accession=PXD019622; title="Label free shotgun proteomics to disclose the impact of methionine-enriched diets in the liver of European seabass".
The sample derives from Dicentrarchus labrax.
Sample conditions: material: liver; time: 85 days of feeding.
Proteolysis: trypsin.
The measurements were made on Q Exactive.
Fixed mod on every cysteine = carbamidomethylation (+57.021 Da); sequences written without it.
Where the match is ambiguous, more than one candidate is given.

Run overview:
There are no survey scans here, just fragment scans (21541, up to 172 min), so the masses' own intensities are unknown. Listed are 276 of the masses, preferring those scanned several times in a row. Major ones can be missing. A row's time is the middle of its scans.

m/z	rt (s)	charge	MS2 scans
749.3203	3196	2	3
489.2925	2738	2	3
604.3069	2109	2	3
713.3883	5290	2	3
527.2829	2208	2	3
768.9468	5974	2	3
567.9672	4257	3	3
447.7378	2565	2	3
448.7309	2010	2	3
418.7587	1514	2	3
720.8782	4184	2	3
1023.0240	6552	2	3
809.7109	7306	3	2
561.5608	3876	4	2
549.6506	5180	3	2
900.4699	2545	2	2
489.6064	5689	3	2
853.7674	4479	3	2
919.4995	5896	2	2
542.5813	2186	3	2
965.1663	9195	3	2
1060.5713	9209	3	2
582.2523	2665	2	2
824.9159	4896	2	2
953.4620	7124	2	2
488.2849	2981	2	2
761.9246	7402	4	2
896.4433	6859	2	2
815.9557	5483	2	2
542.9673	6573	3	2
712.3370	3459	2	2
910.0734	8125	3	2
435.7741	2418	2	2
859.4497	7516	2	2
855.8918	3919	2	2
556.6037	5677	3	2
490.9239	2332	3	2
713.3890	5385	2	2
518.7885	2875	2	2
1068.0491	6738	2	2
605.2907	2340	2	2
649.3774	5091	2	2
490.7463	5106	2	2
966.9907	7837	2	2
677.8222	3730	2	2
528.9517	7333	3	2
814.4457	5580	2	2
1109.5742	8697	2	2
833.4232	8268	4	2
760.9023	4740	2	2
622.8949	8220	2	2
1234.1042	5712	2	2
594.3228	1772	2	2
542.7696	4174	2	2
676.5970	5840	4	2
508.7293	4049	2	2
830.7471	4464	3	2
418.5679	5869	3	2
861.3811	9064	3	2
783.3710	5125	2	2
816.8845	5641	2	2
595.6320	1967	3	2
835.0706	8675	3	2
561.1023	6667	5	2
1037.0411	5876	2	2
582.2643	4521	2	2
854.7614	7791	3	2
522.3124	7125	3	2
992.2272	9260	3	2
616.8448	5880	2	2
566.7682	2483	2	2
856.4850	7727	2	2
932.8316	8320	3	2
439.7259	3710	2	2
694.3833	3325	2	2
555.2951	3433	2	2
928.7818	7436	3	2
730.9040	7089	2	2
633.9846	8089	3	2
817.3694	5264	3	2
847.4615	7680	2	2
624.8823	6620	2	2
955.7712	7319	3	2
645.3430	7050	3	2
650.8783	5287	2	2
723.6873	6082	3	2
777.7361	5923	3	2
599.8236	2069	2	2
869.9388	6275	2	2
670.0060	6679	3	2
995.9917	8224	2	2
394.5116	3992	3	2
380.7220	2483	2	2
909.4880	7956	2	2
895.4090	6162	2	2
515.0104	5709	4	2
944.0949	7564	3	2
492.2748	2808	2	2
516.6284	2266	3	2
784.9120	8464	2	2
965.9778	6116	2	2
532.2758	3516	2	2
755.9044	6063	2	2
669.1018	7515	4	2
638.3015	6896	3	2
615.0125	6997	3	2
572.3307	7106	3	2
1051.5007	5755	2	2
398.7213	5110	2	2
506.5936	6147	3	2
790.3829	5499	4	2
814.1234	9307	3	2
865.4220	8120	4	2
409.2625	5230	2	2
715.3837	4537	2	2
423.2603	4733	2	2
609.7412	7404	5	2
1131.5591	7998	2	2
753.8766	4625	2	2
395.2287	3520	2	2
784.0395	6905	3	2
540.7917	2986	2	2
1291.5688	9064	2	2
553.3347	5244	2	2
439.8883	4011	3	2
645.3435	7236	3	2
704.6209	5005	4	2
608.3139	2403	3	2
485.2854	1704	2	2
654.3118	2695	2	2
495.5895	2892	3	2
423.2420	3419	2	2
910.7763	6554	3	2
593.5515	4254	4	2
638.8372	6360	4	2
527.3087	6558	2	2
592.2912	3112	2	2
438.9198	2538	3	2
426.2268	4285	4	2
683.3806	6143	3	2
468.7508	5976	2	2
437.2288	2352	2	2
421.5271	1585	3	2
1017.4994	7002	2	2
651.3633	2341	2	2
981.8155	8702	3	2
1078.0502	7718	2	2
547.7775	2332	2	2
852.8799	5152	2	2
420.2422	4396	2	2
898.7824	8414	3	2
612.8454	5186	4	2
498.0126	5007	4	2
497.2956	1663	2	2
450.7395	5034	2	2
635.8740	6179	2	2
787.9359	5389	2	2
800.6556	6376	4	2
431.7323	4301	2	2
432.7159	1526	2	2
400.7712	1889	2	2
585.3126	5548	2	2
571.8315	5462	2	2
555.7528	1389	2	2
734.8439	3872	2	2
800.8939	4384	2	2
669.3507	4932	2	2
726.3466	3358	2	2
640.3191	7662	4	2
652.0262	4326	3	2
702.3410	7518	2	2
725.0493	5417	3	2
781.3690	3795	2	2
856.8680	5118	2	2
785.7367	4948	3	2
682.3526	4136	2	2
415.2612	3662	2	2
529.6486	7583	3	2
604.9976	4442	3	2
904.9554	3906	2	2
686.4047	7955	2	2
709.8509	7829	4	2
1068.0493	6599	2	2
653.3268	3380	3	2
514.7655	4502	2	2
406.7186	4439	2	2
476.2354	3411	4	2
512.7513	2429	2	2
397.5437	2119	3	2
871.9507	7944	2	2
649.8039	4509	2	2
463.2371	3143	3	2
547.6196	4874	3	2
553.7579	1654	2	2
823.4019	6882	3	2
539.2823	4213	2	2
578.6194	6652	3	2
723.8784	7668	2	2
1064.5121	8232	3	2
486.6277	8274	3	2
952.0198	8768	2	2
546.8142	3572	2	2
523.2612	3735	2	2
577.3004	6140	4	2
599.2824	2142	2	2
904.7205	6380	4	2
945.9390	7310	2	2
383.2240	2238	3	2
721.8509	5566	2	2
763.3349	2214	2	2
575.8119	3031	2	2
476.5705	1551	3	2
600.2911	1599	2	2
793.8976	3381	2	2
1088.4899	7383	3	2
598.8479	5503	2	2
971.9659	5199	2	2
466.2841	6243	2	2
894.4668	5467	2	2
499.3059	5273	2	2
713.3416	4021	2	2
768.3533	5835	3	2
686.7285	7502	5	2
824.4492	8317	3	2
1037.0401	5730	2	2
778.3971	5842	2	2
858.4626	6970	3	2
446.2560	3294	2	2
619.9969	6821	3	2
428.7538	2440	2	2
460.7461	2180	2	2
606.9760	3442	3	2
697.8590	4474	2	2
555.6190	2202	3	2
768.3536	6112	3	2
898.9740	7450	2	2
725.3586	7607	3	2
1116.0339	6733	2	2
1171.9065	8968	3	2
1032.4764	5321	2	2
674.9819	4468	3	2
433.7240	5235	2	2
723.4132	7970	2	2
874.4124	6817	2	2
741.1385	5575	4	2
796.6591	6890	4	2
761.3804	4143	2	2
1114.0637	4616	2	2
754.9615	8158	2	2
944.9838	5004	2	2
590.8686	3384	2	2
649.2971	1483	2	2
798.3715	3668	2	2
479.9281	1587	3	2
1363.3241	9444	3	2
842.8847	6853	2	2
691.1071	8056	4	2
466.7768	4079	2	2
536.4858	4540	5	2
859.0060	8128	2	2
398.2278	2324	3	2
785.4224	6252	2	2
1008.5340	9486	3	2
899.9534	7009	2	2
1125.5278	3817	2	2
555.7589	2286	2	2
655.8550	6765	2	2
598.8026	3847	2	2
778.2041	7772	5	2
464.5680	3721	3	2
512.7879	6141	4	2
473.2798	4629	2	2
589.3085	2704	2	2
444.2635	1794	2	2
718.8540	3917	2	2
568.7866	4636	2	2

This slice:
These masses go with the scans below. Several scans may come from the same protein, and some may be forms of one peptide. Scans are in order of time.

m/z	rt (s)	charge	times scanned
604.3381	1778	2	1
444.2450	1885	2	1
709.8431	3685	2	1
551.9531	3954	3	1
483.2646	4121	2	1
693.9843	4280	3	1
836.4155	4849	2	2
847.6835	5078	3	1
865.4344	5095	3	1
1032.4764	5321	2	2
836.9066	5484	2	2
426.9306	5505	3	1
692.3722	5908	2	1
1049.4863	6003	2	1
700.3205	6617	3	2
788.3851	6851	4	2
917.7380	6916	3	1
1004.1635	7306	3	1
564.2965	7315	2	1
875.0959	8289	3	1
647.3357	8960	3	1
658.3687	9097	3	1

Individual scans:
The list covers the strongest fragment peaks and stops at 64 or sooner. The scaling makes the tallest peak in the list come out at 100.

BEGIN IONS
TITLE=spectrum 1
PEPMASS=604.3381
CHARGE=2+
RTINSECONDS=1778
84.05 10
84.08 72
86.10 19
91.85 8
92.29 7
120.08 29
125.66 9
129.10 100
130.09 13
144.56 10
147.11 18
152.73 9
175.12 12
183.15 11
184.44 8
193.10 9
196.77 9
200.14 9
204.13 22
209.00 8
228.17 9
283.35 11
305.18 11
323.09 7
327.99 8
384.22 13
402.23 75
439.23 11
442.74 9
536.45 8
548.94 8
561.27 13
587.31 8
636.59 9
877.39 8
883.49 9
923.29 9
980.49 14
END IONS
Peak assignments:
mz,ion
147.11,y1
204.13,y2
305.18,y3
402.23,y4
980.49,y10
228.17,b2
129.10,y1-H2O
130.09,y1-NH3
384.22,y4-H2O
84.08,imm K-NH3
120.08,imm F
Likeliest peptide: KVSFTGSVPTGK, probability 0.90

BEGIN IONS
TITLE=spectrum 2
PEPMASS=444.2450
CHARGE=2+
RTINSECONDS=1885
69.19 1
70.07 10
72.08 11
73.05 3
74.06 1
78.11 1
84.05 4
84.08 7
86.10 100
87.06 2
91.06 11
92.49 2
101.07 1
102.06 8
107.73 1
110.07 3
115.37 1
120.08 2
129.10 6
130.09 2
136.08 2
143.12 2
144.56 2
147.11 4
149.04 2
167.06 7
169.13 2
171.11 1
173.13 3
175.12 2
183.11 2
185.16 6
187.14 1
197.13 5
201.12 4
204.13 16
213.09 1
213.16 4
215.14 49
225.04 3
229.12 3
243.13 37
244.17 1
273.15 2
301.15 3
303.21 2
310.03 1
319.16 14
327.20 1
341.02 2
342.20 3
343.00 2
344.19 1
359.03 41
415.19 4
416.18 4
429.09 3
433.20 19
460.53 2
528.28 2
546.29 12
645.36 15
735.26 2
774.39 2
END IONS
Peak assignments:
mz,ion
147.11,y1
204.13,y2
319.16,y3
433.20,y4
546.29,y5
645.36,y6
774.39,y7
243.13,b2
342.20,b3
129.10,y1-H2O
130.09,y1-NH3
301.15,y3-H2O
415.19,y4-H2O
416.18,y4-NH3
215.14,a2
185.16,internal VI-CO
201.12,internal EV-CO
213.16,internal VI
229.12,internal EV
327.20,internal VIN
72.08,imm V
84.05,imm E-H2O
84.08,imm K-NH3
86.10,imm L/I
87.06,imm N
102.06,imm E
Likeliest peptide: LEVINN[Deamidated]GK, probability 0.98

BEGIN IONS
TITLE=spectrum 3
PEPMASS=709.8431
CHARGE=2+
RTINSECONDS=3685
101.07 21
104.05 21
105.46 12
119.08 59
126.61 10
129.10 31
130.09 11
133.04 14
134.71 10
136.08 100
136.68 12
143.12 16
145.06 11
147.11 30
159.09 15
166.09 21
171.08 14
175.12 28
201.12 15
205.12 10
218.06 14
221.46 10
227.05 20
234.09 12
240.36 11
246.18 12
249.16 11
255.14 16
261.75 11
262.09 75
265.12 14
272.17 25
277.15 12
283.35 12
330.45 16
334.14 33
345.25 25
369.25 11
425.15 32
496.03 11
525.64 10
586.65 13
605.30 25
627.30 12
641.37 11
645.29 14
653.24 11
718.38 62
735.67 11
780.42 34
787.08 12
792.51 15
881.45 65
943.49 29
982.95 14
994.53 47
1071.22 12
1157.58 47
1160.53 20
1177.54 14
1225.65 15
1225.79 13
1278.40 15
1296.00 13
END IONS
Peak assignments:
mz,ion
175.12,y1
605.30,y5
718.38,y6
881.45,y7
994.53,y8
1157.58,y9
262.09,b2
425.15,b3
234.09,a2
101.07,imm Q
133.04,imm C(cam)
136.08,imm Y
Likeliest peptide: TCYLYLNQTSR, probability 0.99

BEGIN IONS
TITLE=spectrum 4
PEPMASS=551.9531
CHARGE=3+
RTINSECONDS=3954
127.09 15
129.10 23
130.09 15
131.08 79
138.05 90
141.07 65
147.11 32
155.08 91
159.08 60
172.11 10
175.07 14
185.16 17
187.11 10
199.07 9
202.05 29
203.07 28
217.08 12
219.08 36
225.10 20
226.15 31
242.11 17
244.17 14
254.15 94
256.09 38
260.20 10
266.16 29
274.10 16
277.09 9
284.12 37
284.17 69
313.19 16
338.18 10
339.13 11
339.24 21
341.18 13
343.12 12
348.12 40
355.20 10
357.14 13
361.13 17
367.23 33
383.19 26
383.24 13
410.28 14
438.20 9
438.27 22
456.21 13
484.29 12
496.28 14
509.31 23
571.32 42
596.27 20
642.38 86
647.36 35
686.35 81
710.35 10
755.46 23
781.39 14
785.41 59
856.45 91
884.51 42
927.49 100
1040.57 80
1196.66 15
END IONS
Peak assignments:
mz,ion
147.11,y1
284.17,y2
383.24,y3
484.29,y4
571.32,y5
686.35,y6
785.41,y7
856.45,y8
927.49,y9
1040.57,y10
1196.66,y12
647.36,y13(2+)
159.08,b2
274.10,b3
361.13,b4
129.10,y1-H2O
130.09,y1-NH3
266.16,y2-H2O
141.07,b2-H2O
256.09,b3-H2O
343.12,b4-H2O
596.27,b7-H2O
131.08,a2
127.09,internal PG-CO
155.08,internal PG
175.07,internal DS-CO
199.07,internal TD-H2O
203.07,internal DS
217.08,internal TD
242.11,internal SPG
254.15,internal PGV
338.18,internal TVH
341.18,internal SPGV
357.14,internal DSPG
367.23,internal PGVL
438.27,internal PGVLA
509.31,internal PGVLAA
Likeliest peptide: GTDSPGVLAAVDSTVHK, probability 0.99

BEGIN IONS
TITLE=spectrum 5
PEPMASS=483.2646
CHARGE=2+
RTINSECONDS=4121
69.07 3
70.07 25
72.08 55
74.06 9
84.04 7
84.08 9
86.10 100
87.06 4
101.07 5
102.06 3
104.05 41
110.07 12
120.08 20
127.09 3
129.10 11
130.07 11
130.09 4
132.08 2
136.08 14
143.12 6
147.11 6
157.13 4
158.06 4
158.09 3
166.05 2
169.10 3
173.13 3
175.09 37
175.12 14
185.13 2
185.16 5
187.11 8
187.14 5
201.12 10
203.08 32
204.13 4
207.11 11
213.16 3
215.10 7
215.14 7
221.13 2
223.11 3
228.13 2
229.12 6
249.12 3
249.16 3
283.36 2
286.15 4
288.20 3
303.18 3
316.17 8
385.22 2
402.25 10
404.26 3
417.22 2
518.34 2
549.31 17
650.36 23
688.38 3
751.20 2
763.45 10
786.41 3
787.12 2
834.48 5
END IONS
Peak assignments:
mz,ion
175.12,y1
303.18,y2
402.25,y3
549.31,y4
650.36,y5
763.45,y6
834.48,y7
203.08,b2
316.17,b3
417.22,b4
158.09,y1-NH3
286.15,y2-NH3
385.22,y3-NH3
175.09,a2
157.13,internal AL-CO
185.13,internal AL
187.14,internal LT-CO
215.14,internal LT
221.13,internal TF-CO
228.13,internal VQ
249.12,internal TF
72.08,imm V
74.06,imm T
84.04,imm Q-NH3
86.10,imm L/I
101.07,imm Q
104.05,imm M
120.08,imm F
Likeliest peptide: MALTFVQR, probability 0.99

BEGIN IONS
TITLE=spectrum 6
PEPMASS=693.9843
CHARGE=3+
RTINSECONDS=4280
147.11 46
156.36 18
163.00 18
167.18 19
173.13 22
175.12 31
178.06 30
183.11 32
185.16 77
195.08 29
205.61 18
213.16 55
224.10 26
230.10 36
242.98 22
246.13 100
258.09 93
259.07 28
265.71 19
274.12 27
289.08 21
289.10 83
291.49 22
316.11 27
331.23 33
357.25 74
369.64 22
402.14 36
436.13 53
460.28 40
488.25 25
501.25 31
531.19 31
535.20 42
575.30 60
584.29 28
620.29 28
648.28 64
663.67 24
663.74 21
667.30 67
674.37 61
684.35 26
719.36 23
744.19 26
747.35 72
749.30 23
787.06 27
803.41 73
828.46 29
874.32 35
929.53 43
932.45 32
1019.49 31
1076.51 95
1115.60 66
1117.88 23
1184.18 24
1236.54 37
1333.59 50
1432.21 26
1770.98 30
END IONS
Peak assignments:
mz,ion
147.11,y1
331.23,y3
460.28,y4
575.30,y5
674.37,y6
803.41,y7
932.45,y8
1019.49,y9
1076.51,y10
1236.54,y11
1333.59,y12
667.30,y12(2+)
213.16,b2
501.25,b4
648.28,b5
747.35,b6
584.29,b5-CH4SO
185.16,a2
620.29,a5
719.36,a6
316.11,internal DEA
402.14,internal PCGS
436.13,internal CQM[Oxidation]
531.19,internal PCGSE
535.20,internal CQM[Oxidation]V
Likeliest peptide: VLCQM[Oxidation]VPCGSEEVDEAIK, probability 0.99

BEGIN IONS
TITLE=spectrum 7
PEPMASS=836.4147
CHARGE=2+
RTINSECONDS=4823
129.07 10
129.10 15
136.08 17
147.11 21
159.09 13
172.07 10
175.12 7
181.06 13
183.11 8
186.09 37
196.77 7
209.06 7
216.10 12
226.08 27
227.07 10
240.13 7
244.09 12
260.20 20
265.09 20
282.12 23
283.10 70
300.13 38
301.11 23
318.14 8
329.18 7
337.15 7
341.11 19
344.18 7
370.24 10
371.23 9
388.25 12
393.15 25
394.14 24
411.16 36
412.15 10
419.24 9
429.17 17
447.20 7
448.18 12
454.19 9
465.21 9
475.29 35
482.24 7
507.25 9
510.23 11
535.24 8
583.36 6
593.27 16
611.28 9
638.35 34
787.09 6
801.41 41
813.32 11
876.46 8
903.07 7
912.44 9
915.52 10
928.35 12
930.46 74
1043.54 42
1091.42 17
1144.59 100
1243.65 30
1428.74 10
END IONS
Peak assignments:
mz,ion
147.11,y1
260.20,y2
388.25,y3
475.29,y4
638.35,y5
801.41,y6
930.46,y7
1043.54,y8
1144.59,y9
1243.65,y10
1428.74,y12
244.09,b2
301.11,b3
429.17,b4
129.10,y1-H2O
370.24,y3-H2O
371.23,y3-NH3
912.44,y7-H2O
226.08,b2-H2O
227.07,b2-NH3
283.10,b3-H2O
411.16,b4-H2O
412.15,b4-NH3
510.23,b5-H2O
611.28,b6-H2O
216.10,a2
172.07,internal NG
186.09,internal GQ
300.13,internal NGQ
329.18,internal QVT
344.18,internal TIE
507.25,internal TIEY
136.08,imm Y
Likeliest peptide: ENGQVTIEYYSQLK, probability 0.99

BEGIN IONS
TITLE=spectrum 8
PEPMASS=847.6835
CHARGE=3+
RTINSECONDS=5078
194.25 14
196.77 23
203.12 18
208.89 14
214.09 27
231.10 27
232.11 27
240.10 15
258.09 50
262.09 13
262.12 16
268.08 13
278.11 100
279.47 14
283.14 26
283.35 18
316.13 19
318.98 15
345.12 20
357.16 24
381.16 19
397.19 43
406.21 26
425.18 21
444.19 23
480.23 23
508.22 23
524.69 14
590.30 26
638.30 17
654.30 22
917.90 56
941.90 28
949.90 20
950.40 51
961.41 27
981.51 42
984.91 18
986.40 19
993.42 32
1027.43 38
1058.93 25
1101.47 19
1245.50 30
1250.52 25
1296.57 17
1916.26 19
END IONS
Peak assignments:
mz,ion
406.21,y3
654.30,y5
949.90,y15(2+)
993.42,y16(2+)
1058.93,y17(2+)
278.11,b3
425.18,b4
590.30,y5-CH4SO
1250.52,y10-CH4SO
917.90,y15-CH4SO(2+)
961.41,y16-CH4SO(2+)
397.19,a4
345.12,internal SPC
357.16,internal PCV
444.19,internal SPCV
Likeliest peptide: GGYFMSPCVLDNCRDDM[Oxidation]TCVK, probability 0.85; alternatively something else, probability 0.15

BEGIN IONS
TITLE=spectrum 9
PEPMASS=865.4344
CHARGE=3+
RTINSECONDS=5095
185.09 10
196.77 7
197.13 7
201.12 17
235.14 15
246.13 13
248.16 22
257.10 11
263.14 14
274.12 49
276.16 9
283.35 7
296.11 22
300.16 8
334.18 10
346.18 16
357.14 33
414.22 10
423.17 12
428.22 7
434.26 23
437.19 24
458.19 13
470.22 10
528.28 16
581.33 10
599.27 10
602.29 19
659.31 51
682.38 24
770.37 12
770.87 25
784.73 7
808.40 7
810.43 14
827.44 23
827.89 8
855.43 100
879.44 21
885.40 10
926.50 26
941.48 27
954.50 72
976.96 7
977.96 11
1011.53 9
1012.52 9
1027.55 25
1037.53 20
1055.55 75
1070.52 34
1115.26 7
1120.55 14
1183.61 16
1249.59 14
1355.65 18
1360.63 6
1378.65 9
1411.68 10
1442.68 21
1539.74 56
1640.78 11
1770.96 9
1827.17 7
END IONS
Peak assignments:
mz,ion
248.16,y2
434.26,y4
581.33,y5
682.38,y6
810.43,y7
941.48,y8
1070.52,y9
1183.61,y10
1355.65,y12
1442.68,y13
1539.74,y14
770.37,y14(2+)
1640.78,y15
602.29,b5
659.31,b6
855.43,b8
428.22,b8(2+)
954.50,b9
1055.55,b10
528.28,b10(2+)
1411.68,b14
827.44,a8
926.50,a9
1027.55,a10
185.09,internal PS
197.13,internal PV
201.12,internal VT
334.18,internal FSV
357.14,internal PSGD
470.22,internal PSGDI
599.27,internal PSGDIE
Likeliest peptide: RSQTEGPVVTPSGDIEMQTFSVTK, probability 0.99

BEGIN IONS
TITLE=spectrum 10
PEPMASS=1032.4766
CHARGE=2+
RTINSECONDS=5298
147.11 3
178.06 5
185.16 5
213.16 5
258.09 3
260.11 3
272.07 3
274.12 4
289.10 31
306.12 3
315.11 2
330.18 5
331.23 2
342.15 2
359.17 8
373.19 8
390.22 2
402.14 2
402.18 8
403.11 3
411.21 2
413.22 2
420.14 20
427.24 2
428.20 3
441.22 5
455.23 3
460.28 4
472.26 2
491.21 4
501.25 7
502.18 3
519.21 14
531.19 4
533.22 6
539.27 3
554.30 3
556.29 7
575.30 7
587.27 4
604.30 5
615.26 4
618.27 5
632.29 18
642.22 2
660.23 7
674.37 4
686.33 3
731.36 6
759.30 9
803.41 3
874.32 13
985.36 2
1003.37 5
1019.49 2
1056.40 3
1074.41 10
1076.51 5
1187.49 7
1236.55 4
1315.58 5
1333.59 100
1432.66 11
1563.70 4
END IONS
Against scan 6, the neutral mass is about 15.99 Da lighter. Shared peaks include that scan's y4, y5, y6, y7, y9, y10, y11 and y12. Moved by the same mass: that scan's b5 to 632.29, b6 to 731.36.
Peak assignments:
mz,ion
147.11,y1
331.23,y3
460.28,y4
575.30,y5
674.37,y6
803.41,y7
1019.49,y9
1076.51,y10
1236.55,y11
1333.59,y12
1432.66,y13
1563.70,y14
213.16,b2
373.19,b3
501.25,b4
632.29,b5
731.36,b6
1315.58,y12-H2O
615.26,b5-NH3
185.16,a2
604.30,a5
258.09,internal PC
260.11,internal QM
274.12,internal LC
289.10,internal CQ
315.11,internal PCG
359.17,internal QMV
402.14,internal PCGS
402.18,internal LCQ
420.14,internal CQM
519.21,internal CQMV
531.19,internal PCGSE
533.22,internal LCQM
660.23,internal PCGSEE
Likeliest peptide: VLCQMVPCGSEEVDEAIK, probability 0.99

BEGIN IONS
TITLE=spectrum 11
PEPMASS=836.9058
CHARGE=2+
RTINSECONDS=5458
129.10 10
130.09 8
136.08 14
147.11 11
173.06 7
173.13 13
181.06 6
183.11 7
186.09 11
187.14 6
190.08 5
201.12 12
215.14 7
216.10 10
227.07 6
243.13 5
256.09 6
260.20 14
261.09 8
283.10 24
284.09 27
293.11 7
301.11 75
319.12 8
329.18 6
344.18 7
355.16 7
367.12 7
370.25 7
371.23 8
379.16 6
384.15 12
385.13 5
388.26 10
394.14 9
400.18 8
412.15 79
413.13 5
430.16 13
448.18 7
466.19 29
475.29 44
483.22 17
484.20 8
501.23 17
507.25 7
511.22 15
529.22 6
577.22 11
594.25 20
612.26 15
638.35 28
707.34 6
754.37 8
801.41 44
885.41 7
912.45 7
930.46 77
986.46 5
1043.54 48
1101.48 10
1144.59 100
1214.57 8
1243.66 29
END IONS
Compared with scan 7, this peptide measures about 0.98 Da heavier. Shared peaks include scan 7's y3, y4, y5, y6, y7, y8, y9 and y10. Moved by the same mass: scan 7's b4 to 430.16.
Peak assignments:
mz,ion
147.11,y1
260.20,y2
388.26,y3
475.29,y4
638.35,y5
801.41,y6
930.46,y7
1043.54,y8
1144.59,y9
1243.66,y10
430.16,b4
529.22,b5
129.10,y1-H2O
130.09,y1-NH3
370.25,y3-H2O
371.23,y3-NH3
912.45,y7-H2O
227.07,b2-H2O
284.09,b3-H2O
412.15,b4-H2O
413.13,b4-NH3
511.22,b5-H2O
612.26,b6-H2O
501.23,a5
173.06,internal N[Deamidated]G
173.13,internal VT-CO
183.11,internal VT-H2O
186.09,internal GQ
187.14,internal TI-CO
201.12,internal VT
215.14,internal TI
216.10,internal SQ
243.13,internal IE
293.11,internal EY
301.11,internal N[Deamidated]GQ
329.18,internal QVT
344.18,internal TIE
379.16,internal YSQ
400.18,internal N[Deamidated]GQV
507.25,internal TIEY
136.08,imm Y
Likeliest peptide: EN[Deamidated]GQVTIEYYSQLK, probability 0.55; alternatively ENGQ[Deamidated]VTIEYYSQLK, probability 0.45
The fragments leave the site open.

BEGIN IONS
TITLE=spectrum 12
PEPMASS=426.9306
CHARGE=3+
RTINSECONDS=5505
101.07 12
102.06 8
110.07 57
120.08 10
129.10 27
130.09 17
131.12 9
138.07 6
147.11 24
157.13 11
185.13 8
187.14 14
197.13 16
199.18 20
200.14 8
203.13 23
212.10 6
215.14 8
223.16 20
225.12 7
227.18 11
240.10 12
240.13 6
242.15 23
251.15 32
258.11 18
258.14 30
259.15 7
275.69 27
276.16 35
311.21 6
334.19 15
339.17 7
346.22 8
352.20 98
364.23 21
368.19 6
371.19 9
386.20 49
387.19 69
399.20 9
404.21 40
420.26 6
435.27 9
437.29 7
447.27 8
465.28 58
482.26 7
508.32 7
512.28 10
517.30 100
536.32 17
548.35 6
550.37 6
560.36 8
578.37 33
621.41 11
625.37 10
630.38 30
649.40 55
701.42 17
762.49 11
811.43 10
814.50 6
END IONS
Peak assignments:
mz,ion
147.11,y1
276.16,y2
404.21,y3
517.30,y4
259.15,y4(2+)
630.38,y5
701.42,y6
814.50,y7
215.14,b2
352.20,b3
465.28,b4
578.37,b5
649.40,b6
762.49,b7
129.10,y1-H2O
130.09,y1-NH3
258.14,y2-H2O
386.20,y3-H2O
387.19,y3-NH3
197.13,b2-H2O
334.19,b3-H2O
447.27,b4-H2O
560.36,b5-H2O
187.14,a2
437.29,a4
550.37,a5
621.41,a6
157.13,internal LA-CO
185.13,internal LA
199.18,internal IL-CO
223.16,internal LH-CO
227.18,internal IL
240.10,internal QE-H2O
242.15,internal IQ
251.15,internal LH
258.11,internal QE
364.23,internal LHI
371.19,internal IQE
435.27,internal HILA
101.07,imm Q
102.06,imm E
110.07,imm H
Likeliest peptide: TLHILALIQEK, probability 0.99

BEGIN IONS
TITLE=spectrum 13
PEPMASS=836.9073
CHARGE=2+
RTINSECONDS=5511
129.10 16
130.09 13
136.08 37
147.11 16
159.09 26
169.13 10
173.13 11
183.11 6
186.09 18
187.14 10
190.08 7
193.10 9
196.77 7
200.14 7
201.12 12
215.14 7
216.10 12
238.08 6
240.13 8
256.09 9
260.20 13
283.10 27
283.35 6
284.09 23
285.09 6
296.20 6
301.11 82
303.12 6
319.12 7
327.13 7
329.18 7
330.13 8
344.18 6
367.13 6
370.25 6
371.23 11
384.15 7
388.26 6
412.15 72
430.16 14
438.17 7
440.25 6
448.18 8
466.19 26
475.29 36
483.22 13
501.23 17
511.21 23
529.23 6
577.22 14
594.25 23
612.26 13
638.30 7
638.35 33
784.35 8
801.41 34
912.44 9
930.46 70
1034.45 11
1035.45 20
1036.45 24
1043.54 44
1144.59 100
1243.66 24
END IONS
Relative to scan 7, the neutral mass is about 0.99 Da heavier. Recurring here: that scan's y3, y4, y5, y6, y7, y8, y9 and y10. Shifted by that mass: that scan's b4 to 430.16.
Peak assignments:
mz,ion
147.11,y1
260.20,y2
388.26,y3
475.29,y4
638.35,y5
801.41,y6
930.46,y7
1043.54,y8
1144.59,y9
1243.66,y10
301.11,b3
430.16,b4
529.23,b5
129.10,y1-H2O
130.09,y1-NH3
370.25,y3-H2O
371.23,y3-NH3
912.44,y7-H2O
283.10,b3-H2O
284.09,b3-NH3
412.15,b4-H2O
511.21,b5-H2O
612.26,b6-H2O
216.10,a2
501.23,a5
173.13,internal VT-CO
183.11,internal VT-H2O
187.14,internal TI-CO
201.12,internal VT
215.14,internal TI
327.13,internal YY
329.18,internal SQL
344.18,internal TIE
136.08,imm Y
Likeliest peptide: ENGQ[Deamidated]VTIEYYSQLK, probability 0.65; alternatively EN[Deamidated]GQVTIEYYSQLK, probability 0.35
The fragments leave the site open.

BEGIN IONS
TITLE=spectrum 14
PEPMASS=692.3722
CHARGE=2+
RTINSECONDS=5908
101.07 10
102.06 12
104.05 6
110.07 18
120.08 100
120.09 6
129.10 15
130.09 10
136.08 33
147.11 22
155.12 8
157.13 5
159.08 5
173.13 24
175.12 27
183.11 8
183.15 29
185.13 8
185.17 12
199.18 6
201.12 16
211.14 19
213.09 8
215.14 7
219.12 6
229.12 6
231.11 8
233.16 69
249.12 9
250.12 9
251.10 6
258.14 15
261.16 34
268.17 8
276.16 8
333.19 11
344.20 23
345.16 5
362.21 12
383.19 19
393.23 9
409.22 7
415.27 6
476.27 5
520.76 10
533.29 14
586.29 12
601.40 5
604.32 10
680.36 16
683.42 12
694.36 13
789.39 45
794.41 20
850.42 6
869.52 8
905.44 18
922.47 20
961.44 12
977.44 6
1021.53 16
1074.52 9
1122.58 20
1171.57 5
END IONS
Peak assignments:
mz,ion
147.11,y1
276.16,y2
476.27,y4
533.29,y5
680.36,y6
794.41,y7
922.47,y8
1021.53,y9
1122.58,y10
261.16,b2
362.21,b3
129.10,y1-H2O
130.09,y1-NH3
258.14,y2-H2O
905.44,y8-NH3
344.20,b3-H2O
233.16,a2
173.13,internal TV-CO
183.11,internal TV-H2O
201.12,internal TV
231.11,internal FT-H2O
249.12,internal FT
101.07,imm Q
102.06,imm E
120.08,imm F
Likeliest peptide: LFTVQNFGSLEK at M+1, probability 0.90

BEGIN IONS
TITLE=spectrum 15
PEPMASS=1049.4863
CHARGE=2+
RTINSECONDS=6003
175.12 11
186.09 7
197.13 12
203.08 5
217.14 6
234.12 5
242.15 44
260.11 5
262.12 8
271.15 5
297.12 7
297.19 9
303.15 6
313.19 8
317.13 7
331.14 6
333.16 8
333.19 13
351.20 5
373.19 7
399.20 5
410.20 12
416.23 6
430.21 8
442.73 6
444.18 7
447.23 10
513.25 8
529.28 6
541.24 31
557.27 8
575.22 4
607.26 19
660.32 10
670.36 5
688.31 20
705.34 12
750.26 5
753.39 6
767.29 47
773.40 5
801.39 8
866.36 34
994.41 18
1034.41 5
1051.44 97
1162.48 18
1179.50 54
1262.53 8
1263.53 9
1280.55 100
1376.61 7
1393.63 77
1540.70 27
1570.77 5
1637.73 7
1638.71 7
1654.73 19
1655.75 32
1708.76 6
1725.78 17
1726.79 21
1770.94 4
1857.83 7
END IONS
Peak assignments:
mz,ion
175.12,y1
333.19,y3
447.23,y4
607.26,y5
767.29,y6
866.36,y7
994.41,y8
1051.44,y9
1179.50,y10
1280.55,y11
1393.63,y12
1540.70,y13
1654.73,y14
1725.78,y15
242.15,b3
373.19,b4
705.34,b7
430.21,y4-NH3
750.26,y6-NH3
1034.41,y9-NH3
1162.48,y10-NH3
1262.53,y11-H2O
1263.53,y11-NH3
1376.61,y12-NH3
1637.73,y14-NH3
1708.76,y15-NH3
541.24,b6-NH3
688.31,b7-NH3
801.39,b8-NH3
186.09,internal AN
203.08,internal MA
234.12,internal NF-CO
260.11,internal VC
262.12,internal NF
317.13,internal MAN
333.16,internal ANF
1655.75,y14 isotope
1726.79,y15 isotope
Likeliest peptide: GALMANFLTQGQVCCNGTR, probability 0.99

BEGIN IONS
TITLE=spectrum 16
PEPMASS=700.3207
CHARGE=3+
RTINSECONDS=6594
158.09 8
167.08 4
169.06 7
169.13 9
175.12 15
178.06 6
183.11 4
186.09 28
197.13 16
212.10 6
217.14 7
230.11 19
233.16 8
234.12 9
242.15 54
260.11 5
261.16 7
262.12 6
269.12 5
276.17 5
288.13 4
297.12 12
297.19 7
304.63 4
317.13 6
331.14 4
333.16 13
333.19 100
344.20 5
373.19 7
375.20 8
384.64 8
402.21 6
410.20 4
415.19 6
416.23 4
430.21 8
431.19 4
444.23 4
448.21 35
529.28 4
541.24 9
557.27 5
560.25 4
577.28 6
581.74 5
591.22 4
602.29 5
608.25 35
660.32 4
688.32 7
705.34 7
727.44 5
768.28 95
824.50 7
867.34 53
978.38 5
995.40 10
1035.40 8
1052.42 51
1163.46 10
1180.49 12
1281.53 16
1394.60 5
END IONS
Against scan 15, this peptide measures about 0.98 Da heavier. Shared peaks include that scan's b3, b4, b7, y1 and y3. Moved by the same mass: that scan's y4 to 448.21, y5 to 608.25, y6 to 768.28, y7 to 867.34, y8 to 995.40.
Peak assignments:
mz,ion
175.12,y1
276.17,y2
333.19,y3
448.21,y4
608.25,y5
304.63,y5(2+)
768.28,y6
384.64,y6(2+)
867.34,y7
995.40,y8
1052.42,y9
1180.49,y10
1281.53,y11
242.15,b3
373.19,b4
444.23,b5
705.34,b7
158.09,y1-NH3
430.21,y4-H2O
431.19,y4-NH3
591.22,y5-NH3
978.38,y8-NH3
1035.40,y9-NH3
1163.46,y10-NH3
581.74,y10-H2O(2+)
541.24,b6-NH3
688.32,b7-NH3
416.23,a5
186.09,internal AN
212.10,internal TQ-H2O
230.11,internal TQ
233.16,internal FL-CO
234.12,internal NF-CO
260.11,internal VC
261.16,internal FL
262.12,internal NF
317.13,internal MAN
333.16,internal ANF
375.20,internal NFL
415.19,internal TQGQ
Likeliest peptide: GALMANFLTQGQVCCN[Deamidated]GTR, probability 0.99

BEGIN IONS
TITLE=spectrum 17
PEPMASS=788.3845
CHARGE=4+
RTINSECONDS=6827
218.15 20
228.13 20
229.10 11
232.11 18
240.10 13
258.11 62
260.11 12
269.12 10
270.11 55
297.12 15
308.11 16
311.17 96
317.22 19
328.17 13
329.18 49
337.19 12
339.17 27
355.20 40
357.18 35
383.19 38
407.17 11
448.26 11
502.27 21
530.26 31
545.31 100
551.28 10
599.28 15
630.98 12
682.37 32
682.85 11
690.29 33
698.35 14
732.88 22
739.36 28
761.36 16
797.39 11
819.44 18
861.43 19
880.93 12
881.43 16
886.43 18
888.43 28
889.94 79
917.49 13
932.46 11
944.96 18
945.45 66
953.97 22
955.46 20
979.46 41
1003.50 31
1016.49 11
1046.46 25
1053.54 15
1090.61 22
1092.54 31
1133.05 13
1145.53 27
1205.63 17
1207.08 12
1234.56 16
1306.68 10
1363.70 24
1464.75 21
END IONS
Peak assignments:
mz,ion
218.15,y2
317.22,y3
448.26,y4
545.31,y5
682.37,y6
819.44,y7
979.46,y8
1092.54,y9
1205.63,y10
1306.68,y11
1363.70,y12
1464.75,y13
732.88,y13(2+)
797.39,y14(2+)
861.43,y16(2+)
889.94,y17(2+)
953.97,y18(2+)
1003.50,y19(2+)
1133.05,y21(2+)
258.11,b3
357.18,b4
739.36,b8
886.43,b9
1046.46,b10
1145.53,b11
880.93,y17-H2O(2+)
881.43,y17-NH3(2+)
944.96,y18-H2O(2+)
240.10,b3-H2O
339.17,b4-H2O
329.18,a4
228.13,internal VQ
229.10,internal PM
232.11,internal CV-CO
260.11,internal CV
270.11,internal PDG
308.11,internal FC
328.17,internal PMV
383.19,internal PDGL
407.17,internal FCV
530.26,internal PDGLF
690.29,internal PDGLFC
Likeliest peptide: EAGVPDGLFCVVQGGAETGTLLCHHPMVAK, probability 0.99

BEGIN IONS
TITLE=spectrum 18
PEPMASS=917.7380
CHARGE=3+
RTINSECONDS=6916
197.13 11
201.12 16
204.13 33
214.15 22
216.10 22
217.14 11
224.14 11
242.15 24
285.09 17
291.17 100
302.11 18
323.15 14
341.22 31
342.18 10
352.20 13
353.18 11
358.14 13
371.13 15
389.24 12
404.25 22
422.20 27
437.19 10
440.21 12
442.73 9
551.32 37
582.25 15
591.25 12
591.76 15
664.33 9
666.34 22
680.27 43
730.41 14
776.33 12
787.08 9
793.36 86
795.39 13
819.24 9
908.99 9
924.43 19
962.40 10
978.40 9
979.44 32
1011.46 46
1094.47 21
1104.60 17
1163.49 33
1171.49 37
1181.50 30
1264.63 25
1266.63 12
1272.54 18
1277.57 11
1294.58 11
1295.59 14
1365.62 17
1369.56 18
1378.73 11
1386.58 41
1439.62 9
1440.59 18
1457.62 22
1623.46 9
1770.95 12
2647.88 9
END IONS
Peak assignments:
mz,ion
204.13,y2
291.17,y3
404.25,y4
551.32,y5
666.34,y6
795.39,y7
924.43,y8
1011.46,y9
1171.49,y10
1272.54,y11
1386.58,y12
1457.62,y13
323.15,b3
437.19,b4
680.27,b6
793.36,b7
979.44,b8
1094.47,b9
1181.50,b10
591.25,b10(2+)
1294.58,b11
1365.62,b12
1369.56,y12-NH3
1440.59,y13-NH3
776.33,b7-NH3
962.40,b8-NH3
1163.49,b10-H2O
582.25,b10-H2O(2+)
201.12,internal SL
216.10,internal NT
302.11,internal WD
358.14,internal NQD
591.76,b10(2+) isotope
1295.59,b11 isotope
Likeliest peptide: NAHNQDLWDSLANTCSEEDFISGK, probability 0.99

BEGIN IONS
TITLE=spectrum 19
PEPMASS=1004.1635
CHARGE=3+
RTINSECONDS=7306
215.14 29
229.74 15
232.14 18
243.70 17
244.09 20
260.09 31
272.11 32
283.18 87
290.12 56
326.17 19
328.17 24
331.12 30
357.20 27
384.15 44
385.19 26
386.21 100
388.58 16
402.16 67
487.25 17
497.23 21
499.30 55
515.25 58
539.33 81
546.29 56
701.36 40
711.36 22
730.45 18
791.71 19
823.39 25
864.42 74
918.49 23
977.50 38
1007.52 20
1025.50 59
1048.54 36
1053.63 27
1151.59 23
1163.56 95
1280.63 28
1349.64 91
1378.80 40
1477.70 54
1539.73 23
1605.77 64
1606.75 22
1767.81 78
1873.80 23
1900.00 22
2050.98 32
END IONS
Peak assignments: none
Likeliest peptide: unidentified

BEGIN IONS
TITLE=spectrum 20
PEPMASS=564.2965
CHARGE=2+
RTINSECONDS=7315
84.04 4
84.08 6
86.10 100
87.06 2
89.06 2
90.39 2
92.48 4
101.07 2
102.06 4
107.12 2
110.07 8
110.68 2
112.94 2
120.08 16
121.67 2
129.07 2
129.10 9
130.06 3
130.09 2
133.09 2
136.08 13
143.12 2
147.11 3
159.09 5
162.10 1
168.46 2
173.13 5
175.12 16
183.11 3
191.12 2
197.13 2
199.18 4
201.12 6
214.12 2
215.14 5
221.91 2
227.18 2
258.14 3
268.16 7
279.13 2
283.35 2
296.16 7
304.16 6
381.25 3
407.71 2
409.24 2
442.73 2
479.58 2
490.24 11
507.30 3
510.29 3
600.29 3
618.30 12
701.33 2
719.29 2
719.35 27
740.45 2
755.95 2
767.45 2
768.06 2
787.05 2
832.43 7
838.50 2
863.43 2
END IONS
Peak assignments:
mz,ion
175.12,y1
304.16,y2
490.24,y3
618.30,y4
719.35,y5
832.43,y6
296.16,b3
409.24,b4
510.29,b5
600.29,y4-H2O
701.33,y5-H2O
407.71,y6-H2O(2+)
279.13,b3-NH3
84.04,a1
268.16,a3
381.25,a4
197.13,internal LT-H2O
199.18,internal IL-CO
215.14,internal LT
227.18,internal IL
86.10,imm L/I
101.07,imm Q
102.06,imm E
159.09,imm W
Likeliest peptide: [Gln->pyro-Glu]-QAILTQWER, probability 0.99

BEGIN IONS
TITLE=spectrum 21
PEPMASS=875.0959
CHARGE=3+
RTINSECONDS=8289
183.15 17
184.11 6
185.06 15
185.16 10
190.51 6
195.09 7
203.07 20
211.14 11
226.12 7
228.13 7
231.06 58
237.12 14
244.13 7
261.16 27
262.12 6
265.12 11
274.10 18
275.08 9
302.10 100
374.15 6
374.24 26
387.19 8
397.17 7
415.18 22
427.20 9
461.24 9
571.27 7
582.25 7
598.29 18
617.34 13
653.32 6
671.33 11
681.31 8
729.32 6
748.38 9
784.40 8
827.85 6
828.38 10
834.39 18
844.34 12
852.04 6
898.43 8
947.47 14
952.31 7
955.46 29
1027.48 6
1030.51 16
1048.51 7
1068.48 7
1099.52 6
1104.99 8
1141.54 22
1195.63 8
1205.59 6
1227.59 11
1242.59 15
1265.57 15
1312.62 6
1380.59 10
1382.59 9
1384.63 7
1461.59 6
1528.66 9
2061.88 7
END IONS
Peak assignments: none
Likeliest peptide: no reliable match

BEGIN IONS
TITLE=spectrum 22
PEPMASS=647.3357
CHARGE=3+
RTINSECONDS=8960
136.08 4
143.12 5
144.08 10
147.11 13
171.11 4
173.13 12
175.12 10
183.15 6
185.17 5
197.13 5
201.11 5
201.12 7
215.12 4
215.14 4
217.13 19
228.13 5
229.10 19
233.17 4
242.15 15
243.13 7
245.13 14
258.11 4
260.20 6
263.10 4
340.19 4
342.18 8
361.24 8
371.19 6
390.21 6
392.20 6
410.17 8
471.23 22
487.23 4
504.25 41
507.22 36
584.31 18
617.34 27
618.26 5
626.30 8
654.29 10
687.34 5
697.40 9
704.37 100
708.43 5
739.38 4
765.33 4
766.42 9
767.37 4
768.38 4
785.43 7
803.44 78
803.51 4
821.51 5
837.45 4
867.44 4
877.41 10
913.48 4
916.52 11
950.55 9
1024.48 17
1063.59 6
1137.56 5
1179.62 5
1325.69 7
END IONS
Peak assignments:
mz,ion
175.12,y1
390.21,y3
504.25,y4
617.34,y5
704.37,y6
803.44,y7
916.52,y8
1063.59,y9
1325.69,y11
242.15,b3
371.19,b4
877.41,b8
1024.48,b9
1137.56,b10
487.23,y4-NH3
687.34,y6-NH3
785.43,y7-H2O
143.12,internal GL-CO
171.11,internal GL
173.13,internal SI-CO
201.12,internal SI
215.14,internal LE-CO
217.13,internal PF-CO
228.13,internal IN
243.13,internal LE
245.13,internal PF
263.10,internal FD
340.19,internal LEP
392.20,internal PFF
410.17,internal FFD
507.22,internal PFFD
654.29,internal PFFDF
767.37,internal PFFDFI
Likeliest peptide: AGLEPFFDFIVSINNTR, probability 0.99

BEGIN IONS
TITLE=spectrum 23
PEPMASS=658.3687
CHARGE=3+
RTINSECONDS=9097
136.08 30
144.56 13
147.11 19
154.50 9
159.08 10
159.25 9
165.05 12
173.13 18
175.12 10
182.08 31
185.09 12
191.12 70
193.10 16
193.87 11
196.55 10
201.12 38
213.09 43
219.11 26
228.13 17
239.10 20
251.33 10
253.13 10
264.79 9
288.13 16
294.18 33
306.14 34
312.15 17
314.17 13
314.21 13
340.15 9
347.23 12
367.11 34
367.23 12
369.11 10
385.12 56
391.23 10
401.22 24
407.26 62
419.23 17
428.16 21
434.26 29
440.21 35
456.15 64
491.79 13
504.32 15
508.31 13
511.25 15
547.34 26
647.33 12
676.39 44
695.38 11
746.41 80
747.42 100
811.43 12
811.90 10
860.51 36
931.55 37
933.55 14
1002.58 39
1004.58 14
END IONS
Peak assignments:
mz,ion
147.11,y1
347.23,y3
434.26,y4
547.34,y5
676.39,y6
747.42,y7
860.51,y8
931.55,y9
1002.58,y10
219.11,b2
306.14,b3
419.23,b4
288.13,b3-H2O
401.22,b4-H2O
191.12,a2
391.23,a4
312.15,internal PDV
314.17,internal IAE
314.21,internal SLL
440.21,internal PDVQ
511.25,internal PDVQA
Likeliest peptide: AFSLLPDVQAAIAELSSLK, probability 0.99

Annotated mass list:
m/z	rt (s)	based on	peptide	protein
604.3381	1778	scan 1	KVSFTGSVPTGK	Aldehyde dehydrogenase 9 family, member A1a, tandem duplicate 2 (A0A8P4JYZ5)
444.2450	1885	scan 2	LEVINN[Deamidated]GK	Aldehyde dehydrogenase 9 family, member A1a, tandem duplicate 2 (A0A8P4JYZ5)
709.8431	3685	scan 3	TCYLYLNQTSR	fdft1
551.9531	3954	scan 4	GTDSPGVLAAVDSTVHK	pdia5
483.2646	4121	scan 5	MALTFVQR	gps1
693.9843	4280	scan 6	VLCQM[Oxidation]VPCGSEEVDEAIK	Aldehyde dehydrogenase 9 family, member A1a, tandem duplicate 2 (A0A8P4JYZ5)
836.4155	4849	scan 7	ENGQVTIEYYSQLK	Aldehyde dehydrogenase 9 family, member A1a, tandem duplicate 2 (A0A8P4JYZ5)
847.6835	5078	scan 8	GGYFMSPCVLDNCRDDM[Oxidation]TCVK	Aldehyde dehydrogenase 9 family, member A1a, tandem duplicate 2 (A0A8P4JYZ5)
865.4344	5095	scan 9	RSQTEGPVVTPSGDIEMQTFSVTK	Anion exchange protein (A0A8C4H0F3)
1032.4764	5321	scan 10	VLCQMVPCGSEEVDEAIK	Aldehyde dehydrogenase 9 family, member A1a, tandem duplicate 2 (A0A8P4JYZ5)
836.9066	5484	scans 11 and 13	ENGQ[Deamidated]VTIEYYSQLK (site uncertain)	Aldehyde dehydrogenase 9 family, member A1a, tandem duplicate 2 (A0A8P4JYZ5)
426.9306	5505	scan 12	TLHILALIQEK	fdft1
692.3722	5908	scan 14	LFTVQNFGSLEK at M+1	Collagen type VI alpha 6 chain (A0A8P4GET1)
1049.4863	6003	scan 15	GALMANFLTQGQVCCNGTR	Aldehyde dehydrogenase 9 family, member A1a, tandem duplicate 2 (A0A8P4JYZ5)
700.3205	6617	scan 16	GALMANFLTQGQVCCN[Deamidated]GTR	Aldehyde dehydrogenase 9 family, member A1a, tandem duplicate 2 (A0A8P4JYZ5)
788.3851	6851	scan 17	EAGVPDGLFCVVQGGAETGTLLCHHPMVAK	Aldehyde dehydrogenase 9 family, member A1a, tandem duplicate 2 (A0A8P4JYZ5)
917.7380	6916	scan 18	NAHNQDLWDSLANTCSEEDFISGK	erap2
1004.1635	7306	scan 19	unknown	-
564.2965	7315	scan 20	[Gln->pyro-Glu]-QAILTQWER	Flavin-containing monooxygenase (A0A8C4GFU2)
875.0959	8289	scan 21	unknown	-
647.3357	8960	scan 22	AGLEPFFDFIVSINNTR	PDZ GRASP-type domain-containing protein (A0A8C4DF36)
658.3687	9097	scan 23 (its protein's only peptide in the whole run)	AFSLLPDVQAAIAELSSLK	Zgc:112496 (E6ZGX0) (rests on one peptide)

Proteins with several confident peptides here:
- Scans 1, 2, 6, 7, 8, 10, 11, 13, 15, 16 and 17: 7 peptides of Aldehyde dehydrogenase 9 family, member A1a, tandem duplicate 2 (LOC127350611, A0A8P4JYZ5). These scans cover residues 91-108, 146-153, 250-290, 327-345, 421-441 and 520-533 of its 546 residues.
- Scans 3 and 12: 2 peptides of Squalene synthase (fdft1, A0A8C4F7X0). These scans cover residues 42-52 and 359-369 of its 422 residues.